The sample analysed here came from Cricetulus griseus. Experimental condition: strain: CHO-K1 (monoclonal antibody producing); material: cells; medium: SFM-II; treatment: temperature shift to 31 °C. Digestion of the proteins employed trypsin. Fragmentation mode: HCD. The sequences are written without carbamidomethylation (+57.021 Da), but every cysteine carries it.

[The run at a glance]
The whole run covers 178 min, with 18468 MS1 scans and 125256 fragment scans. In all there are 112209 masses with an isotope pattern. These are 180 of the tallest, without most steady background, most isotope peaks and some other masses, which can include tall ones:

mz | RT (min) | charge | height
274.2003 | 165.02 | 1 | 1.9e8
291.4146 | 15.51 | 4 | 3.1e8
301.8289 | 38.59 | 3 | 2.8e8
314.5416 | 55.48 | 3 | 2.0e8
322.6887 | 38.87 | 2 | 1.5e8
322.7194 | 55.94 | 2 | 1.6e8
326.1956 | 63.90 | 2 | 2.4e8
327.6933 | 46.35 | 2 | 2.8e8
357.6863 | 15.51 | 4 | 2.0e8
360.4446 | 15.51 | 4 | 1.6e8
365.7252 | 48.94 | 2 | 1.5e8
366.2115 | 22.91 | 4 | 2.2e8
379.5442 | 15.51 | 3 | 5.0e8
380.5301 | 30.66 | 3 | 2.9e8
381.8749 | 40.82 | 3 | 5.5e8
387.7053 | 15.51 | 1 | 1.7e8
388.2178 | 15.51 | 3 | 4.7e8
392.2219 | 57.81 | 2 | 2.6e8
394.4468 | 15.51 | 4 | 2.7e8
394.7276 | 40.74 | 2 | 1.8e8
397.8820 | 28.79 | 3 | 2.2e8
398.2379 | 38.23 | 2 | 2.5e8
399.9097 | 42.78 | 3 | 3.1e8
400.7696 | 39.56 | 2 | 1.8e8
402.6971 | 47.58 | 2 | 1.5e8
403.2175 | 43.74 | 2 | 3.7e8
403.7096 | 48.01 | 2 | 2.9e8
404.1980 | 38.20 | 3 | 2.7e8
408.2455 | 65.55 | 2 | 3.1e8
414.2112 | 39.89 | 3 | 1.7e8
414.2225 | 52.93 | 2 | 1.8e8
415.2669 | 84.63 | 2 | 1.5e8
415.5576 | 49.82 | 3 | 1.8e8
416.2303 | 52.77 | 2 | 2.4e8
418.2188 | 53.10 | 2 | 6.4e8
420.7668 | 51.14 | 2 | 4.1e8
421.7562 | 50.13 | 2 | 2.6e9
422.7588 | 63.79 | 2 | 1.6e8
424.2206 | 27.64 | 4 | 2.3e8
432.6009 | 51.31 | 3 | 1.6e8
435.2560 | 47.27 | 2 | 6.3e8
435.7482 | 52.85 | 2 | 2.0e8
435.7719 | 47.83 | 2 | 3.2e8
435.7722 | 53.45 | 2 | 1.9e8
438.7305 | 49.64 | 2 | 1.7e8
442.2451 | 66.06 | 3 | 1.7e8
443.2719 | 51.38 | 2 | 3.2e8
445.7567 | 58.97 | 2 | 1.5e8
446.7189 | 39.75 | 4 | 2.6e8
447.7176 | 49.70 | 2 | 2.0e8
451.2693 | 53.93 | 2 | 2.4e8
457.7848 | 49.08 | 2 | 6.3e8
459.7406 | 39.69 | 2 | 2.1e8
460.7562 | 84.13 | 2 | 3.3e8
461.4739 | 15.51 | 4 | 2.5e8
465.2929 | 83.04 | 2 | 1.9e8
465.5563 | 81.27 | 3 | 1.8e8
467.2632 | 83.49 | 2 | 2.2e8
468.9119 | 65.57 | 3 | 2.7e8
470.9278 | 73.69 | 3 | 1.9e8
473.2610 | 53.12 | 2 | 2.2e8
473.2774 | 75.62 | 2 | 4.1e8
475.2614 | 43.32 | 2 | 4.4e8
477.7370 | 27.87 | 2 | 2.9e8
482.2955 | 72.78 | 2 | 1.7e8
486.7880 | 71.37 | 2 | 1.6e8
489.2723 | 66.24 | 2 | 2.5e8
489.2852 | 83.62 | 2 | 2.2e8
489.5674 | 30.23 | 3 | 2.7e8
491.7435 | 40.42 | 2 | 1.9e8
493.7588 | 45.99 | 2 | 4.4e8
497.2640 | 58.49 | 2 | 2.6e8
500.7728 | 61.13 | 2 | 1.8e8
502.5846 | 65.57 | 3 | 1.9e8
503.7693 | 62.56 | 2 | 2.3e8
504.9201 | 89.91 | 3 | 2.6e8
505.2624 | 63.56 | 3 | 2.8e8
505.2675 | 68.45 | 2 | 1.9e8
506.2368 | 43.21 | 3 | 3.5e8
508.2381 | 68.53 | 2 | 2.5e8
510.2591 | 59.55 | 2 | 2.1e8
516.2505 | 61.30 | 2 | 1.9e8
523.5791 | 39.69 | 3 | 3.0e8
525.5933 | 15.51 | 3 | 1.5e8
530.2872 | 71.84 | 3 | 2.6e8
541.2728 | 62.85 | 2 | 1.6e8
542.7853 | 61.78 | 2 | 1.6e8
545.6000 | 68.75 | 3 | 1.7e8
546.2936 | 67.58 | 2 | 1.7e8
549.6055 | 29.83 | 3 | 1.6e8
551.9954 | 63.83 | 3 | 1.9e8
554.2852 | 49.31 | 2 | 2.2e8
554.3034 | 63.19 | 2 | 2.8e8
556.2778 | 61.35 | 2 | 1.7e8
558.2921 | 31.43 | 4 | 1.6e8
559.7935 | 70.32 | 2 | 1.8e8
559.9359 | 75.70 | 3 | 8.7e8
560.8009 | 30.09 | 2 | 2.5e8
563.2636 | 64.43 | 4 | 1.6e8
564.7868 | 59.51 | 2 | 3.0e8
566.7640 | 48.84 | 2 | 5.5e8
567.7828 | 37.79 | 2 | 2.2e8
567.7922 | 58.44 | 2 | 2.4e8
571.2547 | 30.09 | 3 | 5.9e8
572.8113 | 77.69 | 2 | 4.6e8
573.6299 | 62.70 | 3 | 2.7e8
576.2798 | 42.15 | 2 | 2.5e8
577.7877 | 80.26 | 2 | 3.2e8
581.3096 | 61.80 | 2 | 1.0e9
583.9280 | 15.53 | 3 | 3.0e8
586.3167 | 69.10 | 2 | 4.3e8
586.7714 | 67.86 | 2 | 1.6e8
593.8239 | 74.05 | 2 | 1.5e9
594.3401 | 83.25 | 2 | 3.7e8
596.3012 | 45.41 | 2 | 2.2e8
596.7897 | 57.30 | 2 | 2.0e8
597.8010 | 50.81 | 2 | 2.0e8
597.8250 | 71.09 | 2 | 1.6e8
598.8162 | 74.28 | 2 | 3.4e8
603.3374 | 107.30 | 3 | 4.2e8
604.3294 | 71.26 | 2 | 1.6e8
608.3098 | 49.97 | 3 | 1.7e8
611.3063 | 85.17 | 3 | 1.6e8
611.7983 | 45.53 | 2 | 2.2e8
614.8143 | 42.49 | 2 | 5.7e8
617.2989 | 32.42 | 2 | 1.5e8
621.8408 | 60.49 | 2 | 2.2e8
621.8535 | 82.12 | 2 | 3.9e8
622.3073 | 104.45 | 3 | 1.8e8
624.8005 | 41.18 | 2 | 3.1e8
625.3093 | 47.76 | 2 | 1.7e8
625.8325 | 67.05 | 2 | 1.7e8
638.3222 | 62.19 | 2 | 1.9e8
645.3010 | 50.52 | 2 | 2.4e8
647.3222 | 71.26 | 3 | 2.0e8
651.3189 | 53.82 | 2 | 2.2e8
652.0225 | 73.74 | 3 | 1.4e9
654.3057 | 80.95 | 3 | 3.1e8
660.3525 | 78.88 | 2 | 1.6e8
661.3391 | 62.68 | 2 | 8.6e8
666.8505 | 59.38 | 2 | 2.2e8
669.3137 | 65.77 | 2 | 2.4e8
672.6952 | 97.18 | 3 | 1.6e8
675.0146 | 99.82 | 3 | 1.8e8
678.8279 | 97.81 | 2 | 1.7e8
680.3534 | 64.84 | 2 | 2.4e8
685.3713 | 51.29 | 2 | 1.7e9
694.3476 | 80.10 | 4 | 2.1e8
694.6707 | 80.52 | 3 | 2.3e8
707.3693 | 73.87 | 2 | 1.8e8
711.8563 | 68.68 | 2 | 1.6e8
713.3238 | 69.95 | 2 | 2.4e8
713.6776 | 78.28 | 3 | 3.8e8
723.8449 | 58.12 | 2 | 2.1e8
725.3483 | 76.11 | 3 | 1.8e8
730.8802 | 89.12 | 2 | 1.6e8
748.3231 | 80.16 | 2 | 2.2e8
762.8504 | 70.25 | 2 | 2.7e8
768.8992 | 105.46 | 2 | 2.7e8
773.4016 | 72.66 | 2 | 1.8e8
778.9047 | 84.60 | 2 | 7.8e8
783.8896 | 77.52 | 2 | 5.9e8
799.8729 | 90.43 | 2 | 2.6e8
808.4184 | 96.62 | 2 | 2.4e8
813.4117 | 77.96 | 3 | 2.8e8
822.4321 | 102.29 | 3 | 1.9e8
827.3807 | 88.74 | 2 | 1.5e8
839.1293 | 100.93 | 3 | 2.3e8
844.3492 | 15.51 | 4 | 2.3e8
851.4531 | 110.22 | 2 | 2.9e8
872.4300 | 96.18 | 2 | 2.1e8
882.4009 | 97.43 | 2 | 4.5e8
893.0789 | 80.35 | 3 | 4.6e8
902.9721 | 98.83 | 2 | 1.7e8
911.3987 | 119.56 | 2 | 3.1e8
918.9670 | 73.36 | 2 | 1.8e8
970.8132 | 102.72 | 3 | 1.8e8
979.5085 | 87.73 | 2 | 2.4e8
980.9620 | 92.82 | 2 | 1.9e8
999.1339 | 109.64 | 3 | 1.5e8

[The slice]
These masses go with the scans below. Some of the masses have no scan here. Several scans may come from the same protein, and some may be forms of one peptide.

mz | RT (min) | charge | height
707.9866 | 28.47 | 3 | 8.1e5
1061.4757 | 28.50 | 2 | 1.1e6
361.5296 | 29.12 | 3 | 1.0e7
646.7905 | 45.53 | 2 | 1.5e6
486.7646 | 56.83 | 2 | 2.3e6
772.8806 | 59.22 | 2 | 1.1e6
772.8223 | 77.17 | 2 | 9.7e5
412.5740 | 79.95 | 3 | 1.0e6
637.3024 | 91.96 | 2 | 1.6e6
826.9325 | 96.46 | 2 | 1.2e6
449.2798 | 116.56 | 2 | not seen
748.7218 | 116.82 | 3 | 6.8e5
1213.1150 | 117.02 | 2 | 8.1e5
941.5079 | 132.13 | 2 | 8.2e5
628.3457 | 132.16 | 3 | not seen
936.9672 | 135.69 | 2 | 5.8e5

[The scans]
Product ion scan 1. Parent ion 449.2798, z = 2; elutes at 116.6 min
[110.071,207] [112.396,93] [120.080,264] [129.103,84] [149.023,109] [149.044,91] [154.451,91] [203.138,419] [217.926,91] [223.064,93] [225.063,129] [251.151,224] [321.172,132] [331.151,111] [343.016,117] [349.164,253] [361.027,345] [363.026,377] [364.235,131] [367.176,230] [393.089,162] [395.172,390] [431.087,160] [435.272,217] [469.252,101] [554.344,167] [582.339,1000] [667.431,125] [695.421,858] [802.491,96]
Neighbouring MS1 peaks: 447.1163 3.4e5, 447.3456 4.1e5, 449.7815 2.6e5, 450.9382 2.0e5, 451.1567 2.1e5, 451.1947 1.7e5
Best hit: HLLAFLLA
Match confidence: 98%
Competing matches: none in contention
Protein: Eukaryotic translation initiation factor 2 subunit 2 (Eif2s2, G3HAN5)
Matched peaks: {"582.339": "b5+", "695.421": "b6+", "203.138": "y2+", "120.080": "imm F", "251.151": "b2+", "435.272": "b4+", "110.071": "imm H", "554.344": "a5+", "364.235": "b3+", "667.431": "a6+"}

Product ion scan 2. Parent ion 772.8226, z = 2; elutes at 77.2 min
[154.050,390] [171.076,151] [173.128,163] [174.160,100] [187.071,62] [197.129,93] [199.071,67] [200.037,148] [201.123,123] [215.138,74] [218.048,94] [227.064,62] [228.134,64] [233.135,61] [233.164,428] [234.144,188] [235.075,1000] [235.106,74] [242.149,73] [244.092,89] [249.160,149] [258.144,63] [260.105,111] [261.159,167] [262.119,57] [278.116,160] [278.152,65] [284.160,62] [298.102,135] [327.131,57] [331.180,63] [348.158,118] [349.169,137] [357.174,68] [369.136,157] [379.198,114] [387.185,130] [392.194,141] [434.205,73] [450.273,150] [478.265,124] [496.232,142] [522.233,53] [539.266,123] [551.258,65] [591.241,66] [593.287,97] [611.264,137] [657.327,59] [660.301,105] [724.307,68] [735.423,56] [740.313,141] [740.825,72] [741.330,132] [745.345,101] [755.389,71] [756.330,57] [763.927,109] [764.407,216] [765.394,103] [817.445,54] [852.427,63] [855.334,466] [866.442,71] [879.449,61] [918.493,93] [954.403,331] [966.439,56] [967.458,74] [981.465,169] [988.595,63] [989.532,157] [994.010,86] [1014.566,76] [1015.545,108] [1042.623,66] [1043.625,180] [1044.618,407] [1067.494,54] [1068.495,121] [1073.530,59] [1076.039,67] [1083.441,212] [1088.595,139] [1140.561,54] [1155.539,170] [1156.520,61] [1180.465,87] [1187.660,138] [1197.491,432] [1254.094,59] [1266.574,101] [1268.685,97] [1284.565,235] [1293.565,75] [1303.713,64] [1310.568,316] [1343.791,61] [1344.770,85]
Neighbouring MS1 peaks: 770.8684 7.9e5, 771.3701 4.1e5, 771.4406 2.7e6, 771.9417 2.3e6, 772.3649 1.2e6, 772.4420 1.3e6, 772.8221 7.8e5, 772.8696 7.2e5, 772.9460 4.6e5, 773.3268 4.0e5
Best hit: SM(+15.99)INEVDEDFDSK
Match confidence: 99%
Competing matches: none in contention
Protein: Chymotrypsin-C-like protein (H671_2g6339, A0A061IEE2)
Matched peaks: {"235.075": "b2+", "855.334": "y7+", "1197.491": "y10+", "954.403": "y8+", "1310.568": "y11+", "1083.441": "y9+", "234.144": "y2+", "171.076": "b2-CH4SO+", "496.232": "y4+", "740.313": "y6+", "349.169": "y3+", "611.264": "y5+", "348.158": "b3+", "1180.465": "y10-NH3+", "740.825": "parent-CH4SO++", "357.174": "internal INE", "591.241": "b5+", "284.160": "b3-CH4SO+"}

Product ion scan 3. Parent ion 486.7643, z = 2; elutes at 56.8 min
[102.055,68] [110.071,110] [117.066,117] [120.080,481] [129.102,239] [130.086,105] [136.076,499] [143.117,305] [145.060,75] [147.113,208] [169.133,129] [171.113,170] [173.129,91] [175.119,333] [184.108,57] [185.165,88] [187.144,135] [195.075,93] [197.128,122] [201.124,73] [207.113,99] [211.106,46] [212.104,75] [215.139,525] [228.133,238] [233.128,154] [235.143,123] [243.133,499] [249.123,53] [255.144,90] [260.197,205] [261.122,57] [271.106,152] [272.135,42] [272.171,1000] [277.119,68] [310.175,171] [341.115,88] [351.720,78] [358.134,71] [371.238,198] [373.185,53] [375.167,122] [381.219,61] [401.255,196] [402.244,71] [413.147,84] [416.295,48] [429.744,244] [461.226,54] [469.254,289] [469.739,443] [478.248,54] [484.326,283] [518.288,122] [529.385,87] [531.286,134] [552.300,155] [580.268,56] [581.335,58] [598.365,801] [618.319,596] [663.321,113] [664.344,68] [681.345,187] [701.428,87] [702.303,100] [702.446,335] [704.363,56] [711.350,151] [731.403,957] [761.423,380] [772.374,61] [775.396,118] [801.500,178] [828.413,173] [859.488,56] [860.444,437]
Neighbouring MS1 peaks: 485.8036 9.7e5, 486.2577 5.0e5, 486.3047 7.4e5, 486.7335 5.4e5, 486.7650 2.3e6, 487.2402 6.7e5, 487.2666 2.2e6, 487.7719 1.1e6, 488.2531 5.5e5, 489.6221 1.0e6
Best hit: NPYNLVPR
Match confidence: 99%
Competing matches: none in contention
Protein: Dihydroxyacetone phosphate acyltransferase (Gnpat, A0A061IH46)
Matched peaks: {"272.171": "y2+", "598.365": "y5+", "136.076": "imm Y", "761.423": "y6+", "175.119": "y1+", "484.326": "y4+", "429.744": "y7++", "371.238": "y3+", "375.167": "b3+", "195.075": "b2-NH3+", "255.144": "y2-NH3+", "212.104": "b2+", "358.134": "b3-NH3+", "381.219": "y6++", "581.335": "y5-NH3+", "184.108": "a2+", "478.248": "parent-NH3++"}

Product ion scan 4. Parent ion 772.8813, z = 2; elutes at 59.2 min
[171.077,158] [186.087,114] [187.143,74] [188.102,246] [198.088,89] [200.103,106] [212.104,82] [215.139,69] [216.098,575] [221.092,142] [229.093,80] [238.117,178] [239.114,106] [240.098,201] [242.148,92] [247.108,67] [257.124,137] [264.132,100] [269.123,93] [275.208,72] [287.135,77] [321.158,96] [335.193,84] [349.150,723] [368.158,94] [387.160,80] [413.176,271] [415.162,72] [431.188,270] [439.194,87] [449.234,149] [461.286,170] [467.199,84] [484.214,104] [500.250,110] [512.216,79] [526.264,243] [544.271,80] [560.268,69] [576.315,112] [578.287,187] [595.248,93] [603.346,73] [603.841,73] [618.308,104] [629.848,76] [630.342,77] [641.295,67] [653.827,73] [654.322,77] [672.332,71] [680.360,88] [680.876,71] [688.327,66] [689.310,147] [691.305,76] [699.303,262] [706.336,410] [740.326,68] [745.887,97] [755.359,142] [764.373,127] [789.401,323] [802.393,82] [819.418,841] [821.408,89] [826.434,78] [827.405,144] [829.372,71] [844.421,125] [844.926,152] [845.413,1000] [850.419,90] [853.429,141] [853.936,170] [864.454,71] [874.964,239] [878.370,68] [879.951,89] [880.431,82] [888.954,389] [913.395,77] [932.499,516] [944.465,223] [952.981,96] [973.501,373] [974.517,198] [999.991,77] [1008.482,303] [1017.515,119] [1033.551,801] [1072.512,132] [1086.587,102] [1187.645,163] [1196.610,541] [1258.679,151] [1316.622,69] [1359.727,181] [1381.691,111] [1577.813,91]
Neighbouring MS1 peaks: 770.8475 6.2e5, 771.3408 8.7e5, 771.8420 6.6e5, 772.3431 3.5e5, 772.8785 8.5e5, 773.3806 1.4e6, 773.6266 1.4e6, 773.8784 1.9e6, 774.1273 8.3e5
Best hit: YGQYTIIQENSTK
Match confidence: 99%
Competing matches: none in contention
Protein: Rho GTPase-activating protein 18 (LOC103158731, A0A8C2LG22)
Matched peaks: {"819.418": "y7+", "1033.551": "y9+", "349.150": "b3+", "1196.610": "y10+", "932.499": "y8+", "706.336": "y6+", "449.234": "y4+", "689.310": "y6-NH3+", "221.092": "b2+", "764.373": "parent-NH3++", "1381.691": "y12+", "484.214": "a4+", "321.158": "a3+", "595.248": "b5-H2O+", "335.193": "y3+", "802.393": "y7-NH3+", "512.216": "b4+", "654.322": "y11-NH3++", "560.268": "y5-H2O+", "688.327": "y6-H2O+"}
Probable second peptide in the scan: NTNTINNGTQQQAQSMTATIKPGDDWKK (4+, m/z 773.38): b2+ 216.098, y2+ 275.208, b4+ 431.188, y3+ 461.286, b5+ 544.271, y4+ 576.315, y7+ 845.413, y9+ 1086.587, y10+ 1187.645, y11+ 1258.679, y12+ 1359.727

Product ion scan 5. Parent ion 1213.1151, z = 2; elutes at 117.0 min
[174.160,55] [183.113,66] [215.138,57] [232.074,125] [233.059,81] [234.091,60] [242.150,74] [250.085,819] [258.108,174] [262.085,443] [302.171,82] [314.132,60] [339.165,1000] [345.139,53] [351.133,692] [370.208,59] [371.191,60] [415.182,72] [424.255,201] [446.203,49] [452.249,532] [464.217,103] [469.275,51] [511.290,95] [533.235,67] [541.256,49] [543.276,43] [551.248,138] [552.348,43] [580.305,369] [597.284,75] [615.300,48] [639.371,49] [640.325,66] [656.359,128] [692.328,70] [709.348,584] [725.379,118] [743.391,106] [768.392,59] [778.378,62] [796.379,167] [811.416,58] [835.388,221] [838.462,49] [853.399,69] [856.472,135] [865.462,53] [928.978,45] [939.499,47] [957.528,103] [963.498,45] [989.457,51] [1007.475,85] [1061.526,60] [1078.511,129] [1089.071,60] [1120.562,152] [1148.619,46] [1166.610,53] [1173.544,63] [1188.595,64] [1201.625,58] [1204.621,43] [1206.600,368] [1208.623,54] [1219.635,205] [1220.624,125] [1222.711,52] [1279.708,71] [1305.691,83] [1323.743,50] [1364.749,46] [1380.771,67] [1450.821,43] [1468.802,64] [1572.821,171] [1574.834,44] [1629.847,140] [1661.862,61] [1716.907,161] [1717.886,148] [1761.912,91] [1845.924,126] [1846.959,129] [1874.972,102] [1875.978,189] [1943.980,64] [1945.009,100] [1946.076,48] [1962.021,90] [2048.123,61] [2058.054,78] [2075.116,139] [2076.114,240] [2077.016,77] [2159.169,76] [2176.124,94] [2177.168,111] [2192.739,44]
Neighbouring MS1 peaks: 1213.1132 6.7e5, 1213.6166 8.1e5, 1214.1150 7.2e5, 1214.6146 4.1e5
Best hit: no confident match

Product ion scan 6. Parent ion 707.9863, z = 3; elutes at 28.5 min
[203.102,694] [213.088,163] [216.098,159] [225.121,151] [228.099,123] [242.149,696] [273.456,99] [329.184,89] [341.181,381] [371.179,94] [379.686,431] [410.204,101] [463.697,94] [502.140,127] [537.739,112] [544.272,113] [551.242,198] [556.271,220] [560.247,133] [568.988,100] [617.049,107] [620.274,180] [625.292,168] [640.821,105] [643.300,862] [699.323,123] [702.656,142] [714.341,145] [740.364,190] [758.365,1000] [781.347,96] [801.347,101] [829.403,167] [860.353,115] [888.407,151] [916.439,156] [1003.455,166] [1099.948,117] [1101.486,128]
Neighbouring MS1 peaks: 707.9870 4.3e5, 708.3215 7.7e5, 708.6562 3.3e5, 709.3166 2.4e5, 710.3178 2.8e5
Best hit: LQSSQGSEGSGTSSAPDKSQSP
Match confidence: 90%
Competing matches: none in contention
Protein: Small ribosomal subunit protein uS2m (Mrps2, A0A9J7JMF0)
Matched peaks: {"758.365": "y7+", "643.300": "y6-H2O+", "242.149": "b2+", "203.102": "y2+", "379.686": "y7++", "341.181": "internal PDK", "556.271": "internal PDKSQ", "829.403": "y8+", "213.088": "internal PD", "216.098": "internal QS", "916.439": "y9+", "225.121": "b2-NH3+", "1101.486": "b12-H2O+", "544.272": "b5+", "329.184": "b3+"}

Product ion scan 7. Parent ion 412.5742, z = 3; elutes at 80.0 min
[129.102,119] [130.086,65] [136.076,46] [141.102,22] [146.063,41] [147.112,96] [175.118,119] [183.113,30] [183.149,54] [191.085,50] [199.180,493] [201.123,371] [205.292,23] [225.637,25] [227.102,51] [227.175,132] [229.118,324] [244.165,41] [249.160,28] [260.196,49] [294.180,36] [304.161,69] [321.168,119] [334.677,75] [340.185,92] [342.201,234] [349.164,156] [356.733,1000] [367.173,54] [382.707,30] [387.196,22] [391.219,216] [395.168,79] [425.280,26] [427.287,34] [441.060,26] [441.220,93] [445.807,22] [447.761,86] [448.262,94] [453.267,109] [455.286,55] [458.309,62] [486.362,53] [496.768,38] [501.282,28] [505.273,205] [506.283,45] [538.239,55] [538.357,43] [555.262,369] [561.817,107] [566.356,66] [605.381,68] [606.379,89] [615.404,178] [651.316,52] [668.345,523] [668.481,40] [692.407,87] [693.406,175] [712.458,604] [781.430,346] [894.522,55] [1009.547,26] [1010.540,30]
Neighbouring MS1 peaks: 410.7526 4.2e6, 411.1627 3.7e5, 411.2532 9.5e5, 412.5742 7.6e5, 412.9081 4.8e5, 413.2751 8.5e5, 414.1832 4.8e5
Best hit: LLDLLLNHER
Match confidence: 99%
Competing matches: none in contention
Protein: Glutathione S-transferase (A0A8C2QI34)
Matched peaks: {"668.345": "y5+", "199.180": "a2+", "201.123": "internal LD-CO", "555.262": "y4+", "781.430": "y6+", "229.118": "internal LD", "342.201": "b3+", "391.219": "y6++", "505.273": "y8++", "227.175": "b2+", "175.118": "y1+", "561.817": "y9++", "448.262": "y7++ isotope", "441.220": "y3+", "447.761": "y7++", "334.677": "y5++", "304.161": "y2+", "455.286": "b4+", "538.239": "y4-NH3+", "894.522": "y7+", "651.316": "y5-NH3+", "382.707": "y6-NH3++", "1009.547": "y8+"}

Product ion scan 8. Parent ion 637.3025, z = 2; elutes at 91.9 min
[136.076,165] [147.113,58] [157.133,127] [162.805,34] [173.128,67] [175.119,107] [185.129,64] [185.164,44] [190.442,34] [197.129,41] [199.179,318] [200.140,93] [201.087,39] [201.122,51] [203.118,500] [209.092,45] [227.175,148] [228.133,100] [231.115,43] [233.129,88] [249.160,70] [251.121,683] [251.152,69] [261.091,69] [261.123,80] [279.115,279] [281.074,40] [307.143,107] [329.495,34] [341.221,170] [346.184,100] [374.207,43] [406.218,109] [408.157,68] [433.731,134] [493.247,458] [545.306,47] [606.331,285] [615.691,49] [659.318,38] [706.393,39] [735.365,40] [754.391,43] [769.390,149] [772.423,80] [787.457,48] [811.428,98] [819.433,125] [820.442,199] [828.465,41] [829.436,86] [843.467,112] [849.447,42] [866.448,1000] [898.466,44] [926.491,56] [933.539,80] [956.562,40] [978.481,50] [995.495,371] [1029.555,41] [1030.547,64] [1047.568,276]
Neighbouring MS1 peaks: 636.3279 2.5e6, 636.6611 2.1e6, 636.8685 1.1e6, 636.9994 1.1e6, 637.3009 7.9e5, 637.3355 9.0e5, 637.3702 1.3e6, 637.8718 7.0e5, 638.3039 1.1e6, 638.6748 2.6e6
Best hit: FMEPYIFGNR
Match confidence: 99%
Competing matches: none in contention
Protein: Small ribosomal subunit protein uS2m (Mrps2, A0A9J7JMF0)
Matched peaks: {"866.448": "y7+", "251.121": "a2+", "493.247": "y4+", "995.495": "y8+", "606.331": "y5+", "279.115": "b2+", "136.076": "imm Y", "769.390": "y6+", "433.731": "y7++", "175.119": "y1+", "346.184": "y3+", "233.129": "internal PY-CO", "261.123": "internal PY", "261.091": "internal ME", "408.157": "b3+", "978.481": "y8-NH3+", "374.207": "internal PYI"}

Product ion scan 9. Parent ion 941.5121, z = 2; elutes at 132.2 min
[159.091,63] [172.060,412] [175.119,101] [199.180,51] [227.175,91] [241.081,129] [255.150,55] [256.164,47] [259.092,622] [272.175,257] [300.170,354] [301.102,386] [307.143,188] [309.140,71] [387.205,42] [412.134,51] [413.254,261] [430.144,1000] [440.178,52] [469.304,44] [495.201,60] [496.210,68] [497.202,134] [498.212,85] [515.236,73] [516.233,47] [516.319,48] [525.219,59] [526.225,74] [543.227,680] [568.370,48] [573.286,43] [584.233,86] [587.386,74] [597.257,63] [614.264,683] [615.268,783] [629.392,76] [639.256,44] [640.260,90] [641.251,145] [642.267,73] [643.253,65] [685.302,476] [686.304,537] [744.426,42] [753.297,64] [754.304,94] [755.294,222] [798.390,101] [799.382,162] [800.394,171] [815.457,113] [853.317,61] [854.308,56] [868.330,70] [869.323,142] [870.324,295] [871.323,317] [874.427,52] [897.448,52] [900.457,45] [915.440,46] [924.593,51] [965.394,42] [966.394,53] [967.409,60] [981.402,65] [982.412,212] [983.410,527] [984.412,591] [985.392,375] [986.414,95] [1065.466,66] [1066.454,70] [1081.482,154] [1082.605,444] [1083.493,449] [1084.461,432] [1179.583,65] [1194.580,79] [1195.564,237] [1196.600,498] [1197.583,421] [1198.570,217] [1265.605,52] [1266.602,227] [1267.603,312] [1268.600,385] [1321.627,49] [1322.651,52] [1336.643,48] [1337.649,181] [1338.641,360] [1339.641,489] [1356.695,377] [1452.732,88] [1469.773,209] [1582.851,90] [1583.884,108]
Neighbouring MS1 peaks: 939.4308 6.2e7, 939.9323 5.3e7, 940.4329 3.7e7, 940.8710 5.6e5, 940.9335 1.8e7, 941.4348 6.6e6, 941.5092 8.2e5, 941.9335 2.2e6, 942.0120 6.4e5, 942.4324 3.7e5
Best hit: WLLLCNPGLADIIVER
Match confidence: 99%
Competing matches: none in contention
Protein: Alpha-1,4 glucan phosphorylase (Pygb, A0A3L7HE11)
Matched peaks: {"1339.641": "y12-NH3+", "1082.605": "y10+", "1356.695": "y12+", "300.170": "b2+", "413.254": "b3+", "272.175": "a2+", "1469.773": "y13+", "815.457": "y7+", "175.119": "y1+", "1582.851": "y14+", "1452.732": "y13-NH3+", "629.392": "y5+", "159.091": "imm W", "897.448": "b7+", "516.319": "y4+", "744.426": "y6+"}

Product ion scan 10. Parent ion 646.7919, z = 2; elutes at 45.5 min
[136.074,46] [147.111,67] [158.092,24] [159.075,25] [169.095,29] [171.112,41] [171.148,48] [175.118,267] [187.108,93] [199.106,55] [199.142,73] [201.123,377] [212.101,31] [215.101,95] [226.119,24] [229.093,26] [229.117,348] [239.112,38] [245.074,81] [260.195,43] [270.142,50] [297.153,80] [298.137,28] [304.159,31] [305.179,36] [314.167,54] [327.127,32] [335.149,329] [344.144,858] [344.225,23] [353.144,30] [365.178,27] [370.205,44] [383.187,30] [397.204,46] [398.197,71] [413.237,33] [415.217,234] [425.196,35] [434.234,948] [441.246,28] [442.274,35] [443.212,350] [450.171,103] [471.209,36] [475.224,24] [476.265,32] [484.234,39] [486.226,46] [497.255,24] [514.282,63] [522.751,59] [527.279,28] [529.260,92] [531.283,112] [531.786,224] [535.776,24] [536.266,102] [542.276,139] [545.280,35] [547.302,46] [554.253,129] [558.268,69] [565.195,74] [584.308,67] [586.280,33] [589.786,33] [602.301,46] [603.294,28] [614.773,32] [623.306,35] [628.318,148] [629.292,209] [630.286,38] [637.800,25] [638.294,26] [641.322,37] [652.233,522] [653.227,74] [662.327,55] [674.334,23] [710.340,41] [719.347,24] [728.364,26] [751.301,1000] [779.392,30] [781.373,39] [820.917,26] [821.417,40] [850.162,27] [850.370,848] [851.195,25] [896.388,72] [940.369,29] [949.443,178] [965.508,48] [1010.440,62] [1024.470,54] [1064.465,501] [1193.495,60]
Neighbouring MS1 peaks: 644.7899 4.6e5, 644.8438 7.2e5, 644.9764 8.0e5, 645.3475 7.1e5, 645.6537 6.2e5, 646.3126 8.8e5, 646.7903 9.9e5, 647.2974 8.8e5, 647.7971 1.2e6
Best hit: VEDVVVSDDCR
Match confidence: 99%
Competing matches: none in contention
Protein: Glucosamine 6-phosphate N-acetyltransferase (Gnpnat1, G3I6H6)
Matched peaks: {"751.301": "y6+", "344.144": "b3+", "850.370": "y7+", "652.233": "y5+", "1064.465": "y9+", "201.123": "a2+", "443.212": "b4+", "229.117": "b2+", "335.149": "y2+", "175.118": "y1+", "415.217": "a4+", "949.443": "y8+", "542.276": "b5+", "450.171": "y3+", "215.101": "internal DV", "187.108": "internal VS", "245.074": "internal ED", "199.142": "internal VV", "514.282": "a5+", "314.167": "internal DVV", "171.148": "internal VV-CO", "413.237": "internal DVVV", "169.095": "internal VS-H2O", "158.092": "y1-NH3+", "475.224": "y8++"}

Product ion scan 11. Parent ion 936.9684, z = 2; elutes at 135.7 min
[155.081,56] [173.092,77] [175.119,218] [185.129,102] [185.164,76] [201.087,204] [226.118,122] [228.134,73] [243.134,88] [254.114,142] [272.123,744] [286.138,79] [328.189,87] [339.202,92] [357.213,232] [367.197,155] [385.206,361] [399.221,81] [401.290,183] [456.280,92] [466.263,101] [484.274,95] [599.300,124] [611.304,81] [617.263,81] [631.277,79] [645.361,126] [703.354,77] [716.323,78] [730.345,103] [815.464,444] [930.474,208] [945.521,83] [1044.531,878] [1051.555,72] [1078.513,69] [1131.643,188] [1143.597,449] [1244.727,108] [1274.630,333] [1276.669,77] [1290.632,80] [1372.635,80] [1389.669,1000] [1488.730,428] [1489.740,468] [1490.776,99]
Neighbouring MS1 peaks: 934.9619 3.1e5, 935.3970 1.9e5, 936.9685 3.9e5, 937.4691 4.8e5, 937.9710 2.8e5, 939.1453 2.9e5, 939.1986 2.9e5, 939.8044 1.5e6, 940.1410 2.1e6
Best hit: EAALVDMVNDGLEDLIR
Match confidence: 99%
Competing matches: none in contention
Protein: Glutathione S-transferase (A0A8C2QI34)
Matched peaks: {"1389.669": "y12+", "1044.531": "y9+", "272.123": "b3+", "1489.740": "y13+ isotope", "1143.597": "y10+", "815.464": "y7+", "1488.730": "y13+", "385.206": "b4+", "1274.630": "y11+", "357.213": "a4+", "175.119": "y1+", "930.474": "y8+", "201.087": "b2+", "401.290": "y3+", "367.197": "b4-H2O+", "254.114": "b3-H2O+", "645.361": "y5+", "599.300": "b6+", "730.345": "b7+", "185.129": "internal AL", "466.263": "b5-H2O+", "484.274": "b5+", "456.280": "a5+", "243.134": "internal LE", "399.221": "internal ALVD", "1372.635": "y12-NH3+", "286.138": "internal DGL", "173.092": "a2+"}

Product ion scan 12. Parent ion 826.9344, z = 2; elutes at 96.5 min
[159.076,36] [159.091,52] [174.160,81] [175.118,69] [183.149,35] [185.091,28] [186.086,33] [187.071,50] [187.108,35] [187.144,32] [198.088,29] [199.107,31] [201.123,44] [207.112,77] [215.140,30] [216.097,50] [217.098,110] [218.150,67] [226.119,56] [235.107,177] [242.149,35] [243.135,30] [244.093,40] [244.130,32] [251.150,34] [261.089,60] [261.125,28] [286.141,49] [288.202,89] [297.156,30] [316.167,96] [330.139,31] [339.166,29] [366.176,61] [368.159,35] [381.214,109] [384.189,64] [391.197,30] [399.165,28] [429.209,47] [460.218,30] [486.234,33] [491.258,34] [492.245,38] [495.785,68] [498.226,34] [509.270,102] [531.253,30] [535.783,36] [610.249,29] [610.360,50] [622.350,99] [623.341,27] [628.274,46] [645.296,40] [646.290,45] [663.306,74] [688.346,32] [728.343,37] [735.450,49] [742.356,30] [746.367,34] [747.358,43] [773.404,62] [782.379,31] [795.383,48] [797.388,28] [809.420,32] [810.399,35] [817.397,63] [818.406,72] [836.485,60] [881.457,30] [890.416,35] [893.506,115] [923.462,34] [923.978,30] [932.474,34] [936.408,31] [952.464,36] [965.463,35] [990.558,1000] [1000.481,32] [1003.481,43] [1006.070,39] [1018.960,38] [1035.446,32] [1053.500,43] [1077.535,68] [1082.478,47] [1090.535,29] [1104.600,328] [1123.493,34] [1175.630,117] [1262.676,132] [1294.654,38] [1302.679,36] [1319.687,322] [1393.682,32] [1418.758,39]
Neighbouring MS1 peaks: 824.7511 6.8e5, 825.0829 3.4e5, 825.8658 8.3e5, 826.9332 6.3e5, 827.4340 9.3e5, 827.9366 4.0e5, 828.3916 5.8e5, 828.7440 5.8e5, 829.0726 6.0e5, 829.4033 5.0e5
Best hit: FSVGSANPGTLLQYAK
Match confidence: 99%
Competing matches: none in contention
Protein: Dihydroxyacetone phosphate acyltransferase (Gnpat, A0A061IH46)
Matched peaks: {"990.558": "y9+", "1104.600": "y10+", "1319.687": "y13+", "235.107": "b2+", "1262.676": "y12+", "1175.630": "y11+", "893.506": "y8+", "217.098": "b2-H2O+", "381.214": "y3+", "509.270": "y4+", "622.350": "y5+", "316.167": "b3-H2O+", "207.112": "a2+", "663.306": "b7+", "495.785": "y9++", "218.150": "y2+", "836.485": "y7+", "226.119": "internal SVG-H2O", "216.097": "internal GSA", "735.450": "y6+", "646.290": "b7-NH3+", "201.123": "y2-NH3+", "645.296": "b7-H2O+", "1418.758": "y14+", "492.245": "y4-NH3+", "159.076": "internal SA", "1302.679": "y13-NH3+", "187.108": "internal SV", "242.149": "internal LQ", "491.258": "y4-H2O+", "186.086": "internal AN", "187.144": "internal TL-CO", "244.130": "internal SVG", "330.139": "internal GSAN", "531.253": "b6-H2O+", "742.356": "b8-H2O+", "215.140": "internal TL", "460.218": "b5-H2O+", "391.197": "b4+", "198.088": "internal GSA-H2O"}

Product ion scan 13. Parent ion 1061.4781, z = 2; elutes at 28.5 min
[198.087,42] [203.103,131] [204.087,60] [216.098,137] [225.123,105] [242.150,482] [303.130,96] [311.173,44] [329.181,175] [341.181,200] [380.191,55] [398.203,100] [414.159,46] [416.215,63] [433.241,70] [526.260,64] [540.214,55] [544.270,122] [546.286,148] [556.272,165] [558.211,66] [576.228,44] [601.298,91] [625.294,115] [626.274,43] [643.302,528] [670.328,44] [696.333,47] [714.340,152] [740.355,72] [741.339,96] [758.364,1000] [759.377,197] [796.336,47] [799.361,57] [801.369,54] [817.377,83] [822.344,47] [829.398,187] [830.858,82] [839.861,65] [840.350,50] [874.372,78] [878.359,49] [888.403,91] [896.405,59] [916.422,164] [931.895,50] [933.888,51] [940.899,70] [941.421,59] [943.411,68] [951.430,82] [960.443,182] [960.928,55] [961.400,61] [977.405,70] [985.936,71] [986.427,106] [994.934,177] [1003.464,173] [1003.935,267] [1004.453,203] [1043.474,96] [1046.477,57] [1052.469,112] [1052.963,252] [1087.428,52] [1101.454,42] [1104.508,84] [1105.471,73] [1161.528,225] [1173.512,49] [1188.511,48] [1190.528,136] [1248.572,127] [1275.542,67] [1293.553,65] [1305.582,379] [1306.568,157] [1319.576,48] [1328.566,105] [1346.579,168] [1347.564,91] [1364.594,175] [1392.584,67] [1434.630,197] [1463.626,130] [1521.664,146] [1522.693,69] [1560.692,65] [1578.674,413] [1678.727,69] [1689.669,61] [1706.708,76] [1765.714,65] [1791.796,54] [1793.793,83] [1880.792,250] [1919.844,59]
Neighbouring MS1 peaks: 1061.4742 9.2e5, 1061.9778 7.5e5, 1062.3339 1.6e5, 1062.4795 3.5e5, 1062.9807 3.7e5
The same neutral mass as scan 6, in a different charge state and at about the same time. Recurring here: scan 6's b2+, b3+, b5+, y2+, y7+, y8+ and y9+.
Best hit: LQSSQGSEGSGTSSAPDKSQSP
Match confidence: 99%
Competing matches: none in contention
Protein: Small ribosomal subunit protein uS2m (Mrps2, A0A9J7JMF0)
Matched peaks: {"758.364": "y7+", "643.302": "y6-H2O+", "242.150": "b2+", "1578.674": "y17+", "1305.582": "y14+", "1003.935": "b21++", "1052.963": "parent-NH3++", "1880.792": "y20+", "1161.528": "y12+", "341.181": "internal PDK", "1434.630": "y15+", "829.398": "y8+", "960.443": "b20++", "994.934": "b21-H2O++", "1364.594": "b15+", "329.181": "b3+", "1003.464": "y10+", "1346.579": "b15-H2O+", "556.272": "internal PDKSQ", "916.422": "y9+", "546.286": "y5+", "1521.664": "y16+", "216.098": "internal QS", "203.103": "y2+", "1248.572": "y13+", "544.270": "b5+", "1052.469": "parent-H2O++", "986.427": "y10-NH3+", "225.123": "b2-NH3+", "398.203": "b4-H2O+", "303.130": "internal QSS", "741.339": "y7-NH3+", "888.403": "y19-H2O++", "601.298": "b6+", "1347.564": "b15-NH3+", "1104.508": "y11+", "817.377": "b8+", "1793.793": "y19+", "951.430": "b20-H2O++", "740.355": "y7-H2O+", "940.899": "y20++", "943.411": "b10-H2O+", "1275.542": "b14-H2O+", "1293.553": "b14+", "1560.692": "y17-H2O+", "526.260": "b5-H2O+", "416.215": "b4+", "1919.844": "b20+", "896.405": "b19++", "799.361": "b8-H2O+", "1791.796": "b19+", "931.895": "y20-H2O++", "1188.511": "b13-H2O+", "670.328": "b7-H2O+", "311.173": "b3-H2O+", "198.087": "internal QS-H2O"}

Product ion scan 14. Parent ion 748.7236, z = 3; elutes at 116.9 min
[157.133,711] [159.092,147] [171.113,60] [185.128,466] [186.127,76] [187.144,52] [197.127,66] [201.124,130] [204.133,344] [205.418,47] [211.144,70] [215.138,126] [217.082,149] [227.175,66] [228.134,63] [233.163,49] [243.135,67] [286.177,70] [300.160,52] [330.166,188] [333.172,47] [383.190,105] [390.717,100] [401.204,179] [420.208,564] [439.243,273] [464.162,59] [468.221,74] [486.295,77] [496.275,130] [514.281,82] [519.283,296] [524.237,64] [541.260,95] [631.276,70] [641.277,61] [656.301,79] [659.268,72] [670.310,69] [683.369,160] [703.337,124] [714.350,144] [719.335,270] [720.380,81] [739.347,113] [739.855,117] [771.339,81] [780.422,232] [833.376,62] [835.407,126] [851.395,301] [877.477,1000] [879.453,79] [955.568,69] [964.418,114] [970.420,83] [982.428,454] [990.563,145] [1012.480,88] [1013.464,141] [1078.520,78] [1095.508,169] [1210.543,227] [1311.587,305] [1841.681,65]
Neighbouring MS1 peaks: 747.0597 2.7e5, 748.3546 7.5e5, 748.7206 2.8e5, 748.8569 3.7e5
Best hit: EIWGVEPSDLQIPPPNLPKD
Match confidence: 90%
Competing matches: none in contention
Protein: Alpha-1,4 glucan phosphorylase (Pygb, A0A3L7HE11)
Matched peaks: {"877.477": "y8+", "439.243": "y8++", "780.422": "y7+", "683.369": "y6+", "159.092": "imm W", "990.563": "y9+", "714.350": "b6+", "1013.464": "b9+", "215.138": "a2+", "383.190": "internal GVEP", "390.717": "y7++", "541.260": "internal PSDLQ", "468.221": "b4-H2O+", "243.135": "b2+"}

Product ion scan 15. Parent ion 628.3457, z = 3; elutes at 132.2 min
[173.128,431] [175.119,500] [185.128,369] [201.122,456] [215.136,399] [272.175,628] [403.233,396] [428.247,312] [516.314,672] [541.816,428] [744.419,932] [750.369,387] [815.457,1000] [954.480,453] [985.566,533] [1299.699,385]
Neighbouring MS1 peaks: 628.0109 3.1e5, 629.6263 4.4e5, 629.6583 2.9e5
Best hit: WLLLCNPGLADIIVER with an M+1 precursor
Match confidence: 99%
Competing matches: none in contention
Protein: Alpha-1,4 glucan phosphorylase (Pygb, A0A3L7HE11)
Matched peaks: {"815.457": "y7+", "744.419": "y6+", "516.314": "y4+", "272.175": "a2+", "985.566": "y9+", "175.119": "y1+", "954.480": "b8+", "541.816": "y10++", "403.233": "y3+", "185.128": "internal LA"}

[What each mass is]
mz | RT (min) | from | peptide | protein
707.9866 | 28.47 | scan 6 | LQSSQGSEGSGTSSAPDKSQSP | Mrps2
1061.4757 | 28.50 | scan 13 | LQSSQGSEGSGTSSAPDKSQSP | Mrps2
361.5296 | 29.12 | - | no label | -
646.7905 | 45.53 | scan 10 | VEDVVVSDDCR | Gnpnat1
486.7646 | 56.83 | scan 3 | NPYNLVPR | Gnpat
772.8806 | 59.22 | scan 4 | YGQYTIIQENSTK | Rho GTPase-activating protein 18 (A0A8C2LG22)
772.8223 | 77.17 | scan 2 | SM(+15.99)INEVDEDFDSK | Chymotrypsin-C-like protein (A0A061IEE2)
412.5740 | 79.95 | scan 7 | LLDLLLNHER | Glutathione S-transferase (A0A8C2QI34)
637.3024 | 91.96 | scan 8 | FMEPYIFGNR | Mrps2
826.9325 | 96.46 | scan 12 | FSVGSANPGTLLQYAK | Gnpat
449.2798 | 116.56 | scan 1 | HLLAFLLA | Eif2s2
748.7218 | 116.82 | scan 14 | EIWGVEPSDLQIPPPNLPKD | Pygb
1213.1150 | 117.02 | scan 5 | no label | -
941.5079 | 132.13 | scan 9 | WLLLCNPGLADIIVER | Pygb
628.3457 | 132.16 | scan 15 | WLLLCNPGLADIIVER with an M+1 precursor | Pygb
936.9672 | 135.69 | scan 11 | EAALVDMVNDGLEDLIR | Glutathione S-transferase (A0A8C2QI34)

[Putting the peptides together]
- Scans 3 and 12: 2 peptides of Dihydroxyacetone phosphate acyltransferase (Gnpat, A0A061IH46). These scans cover residues 11-26 and 344-351 of its 679 residues.
- Scans 6, 8 and 13: 2 peptides of Small ribosomal subunit protein uS2m (Mrps2, A0A9J7JMF0). These scans cover residues 108-117 and 280-301 of its 301 residues.
- Scans 7 and 11: 2 peptides of Glutathione S-transferase (A0A8C2QI34). These scans cover residues 101-117 and 171-180 of its 225 residues.
- Scans 9, 14 and 15: 2 peptides of Alpha-1,4 glucan phosphorylase (Pygb, A0A3L7HE11). These scans cover residues 492-507 and 824-843 of its 843 residues.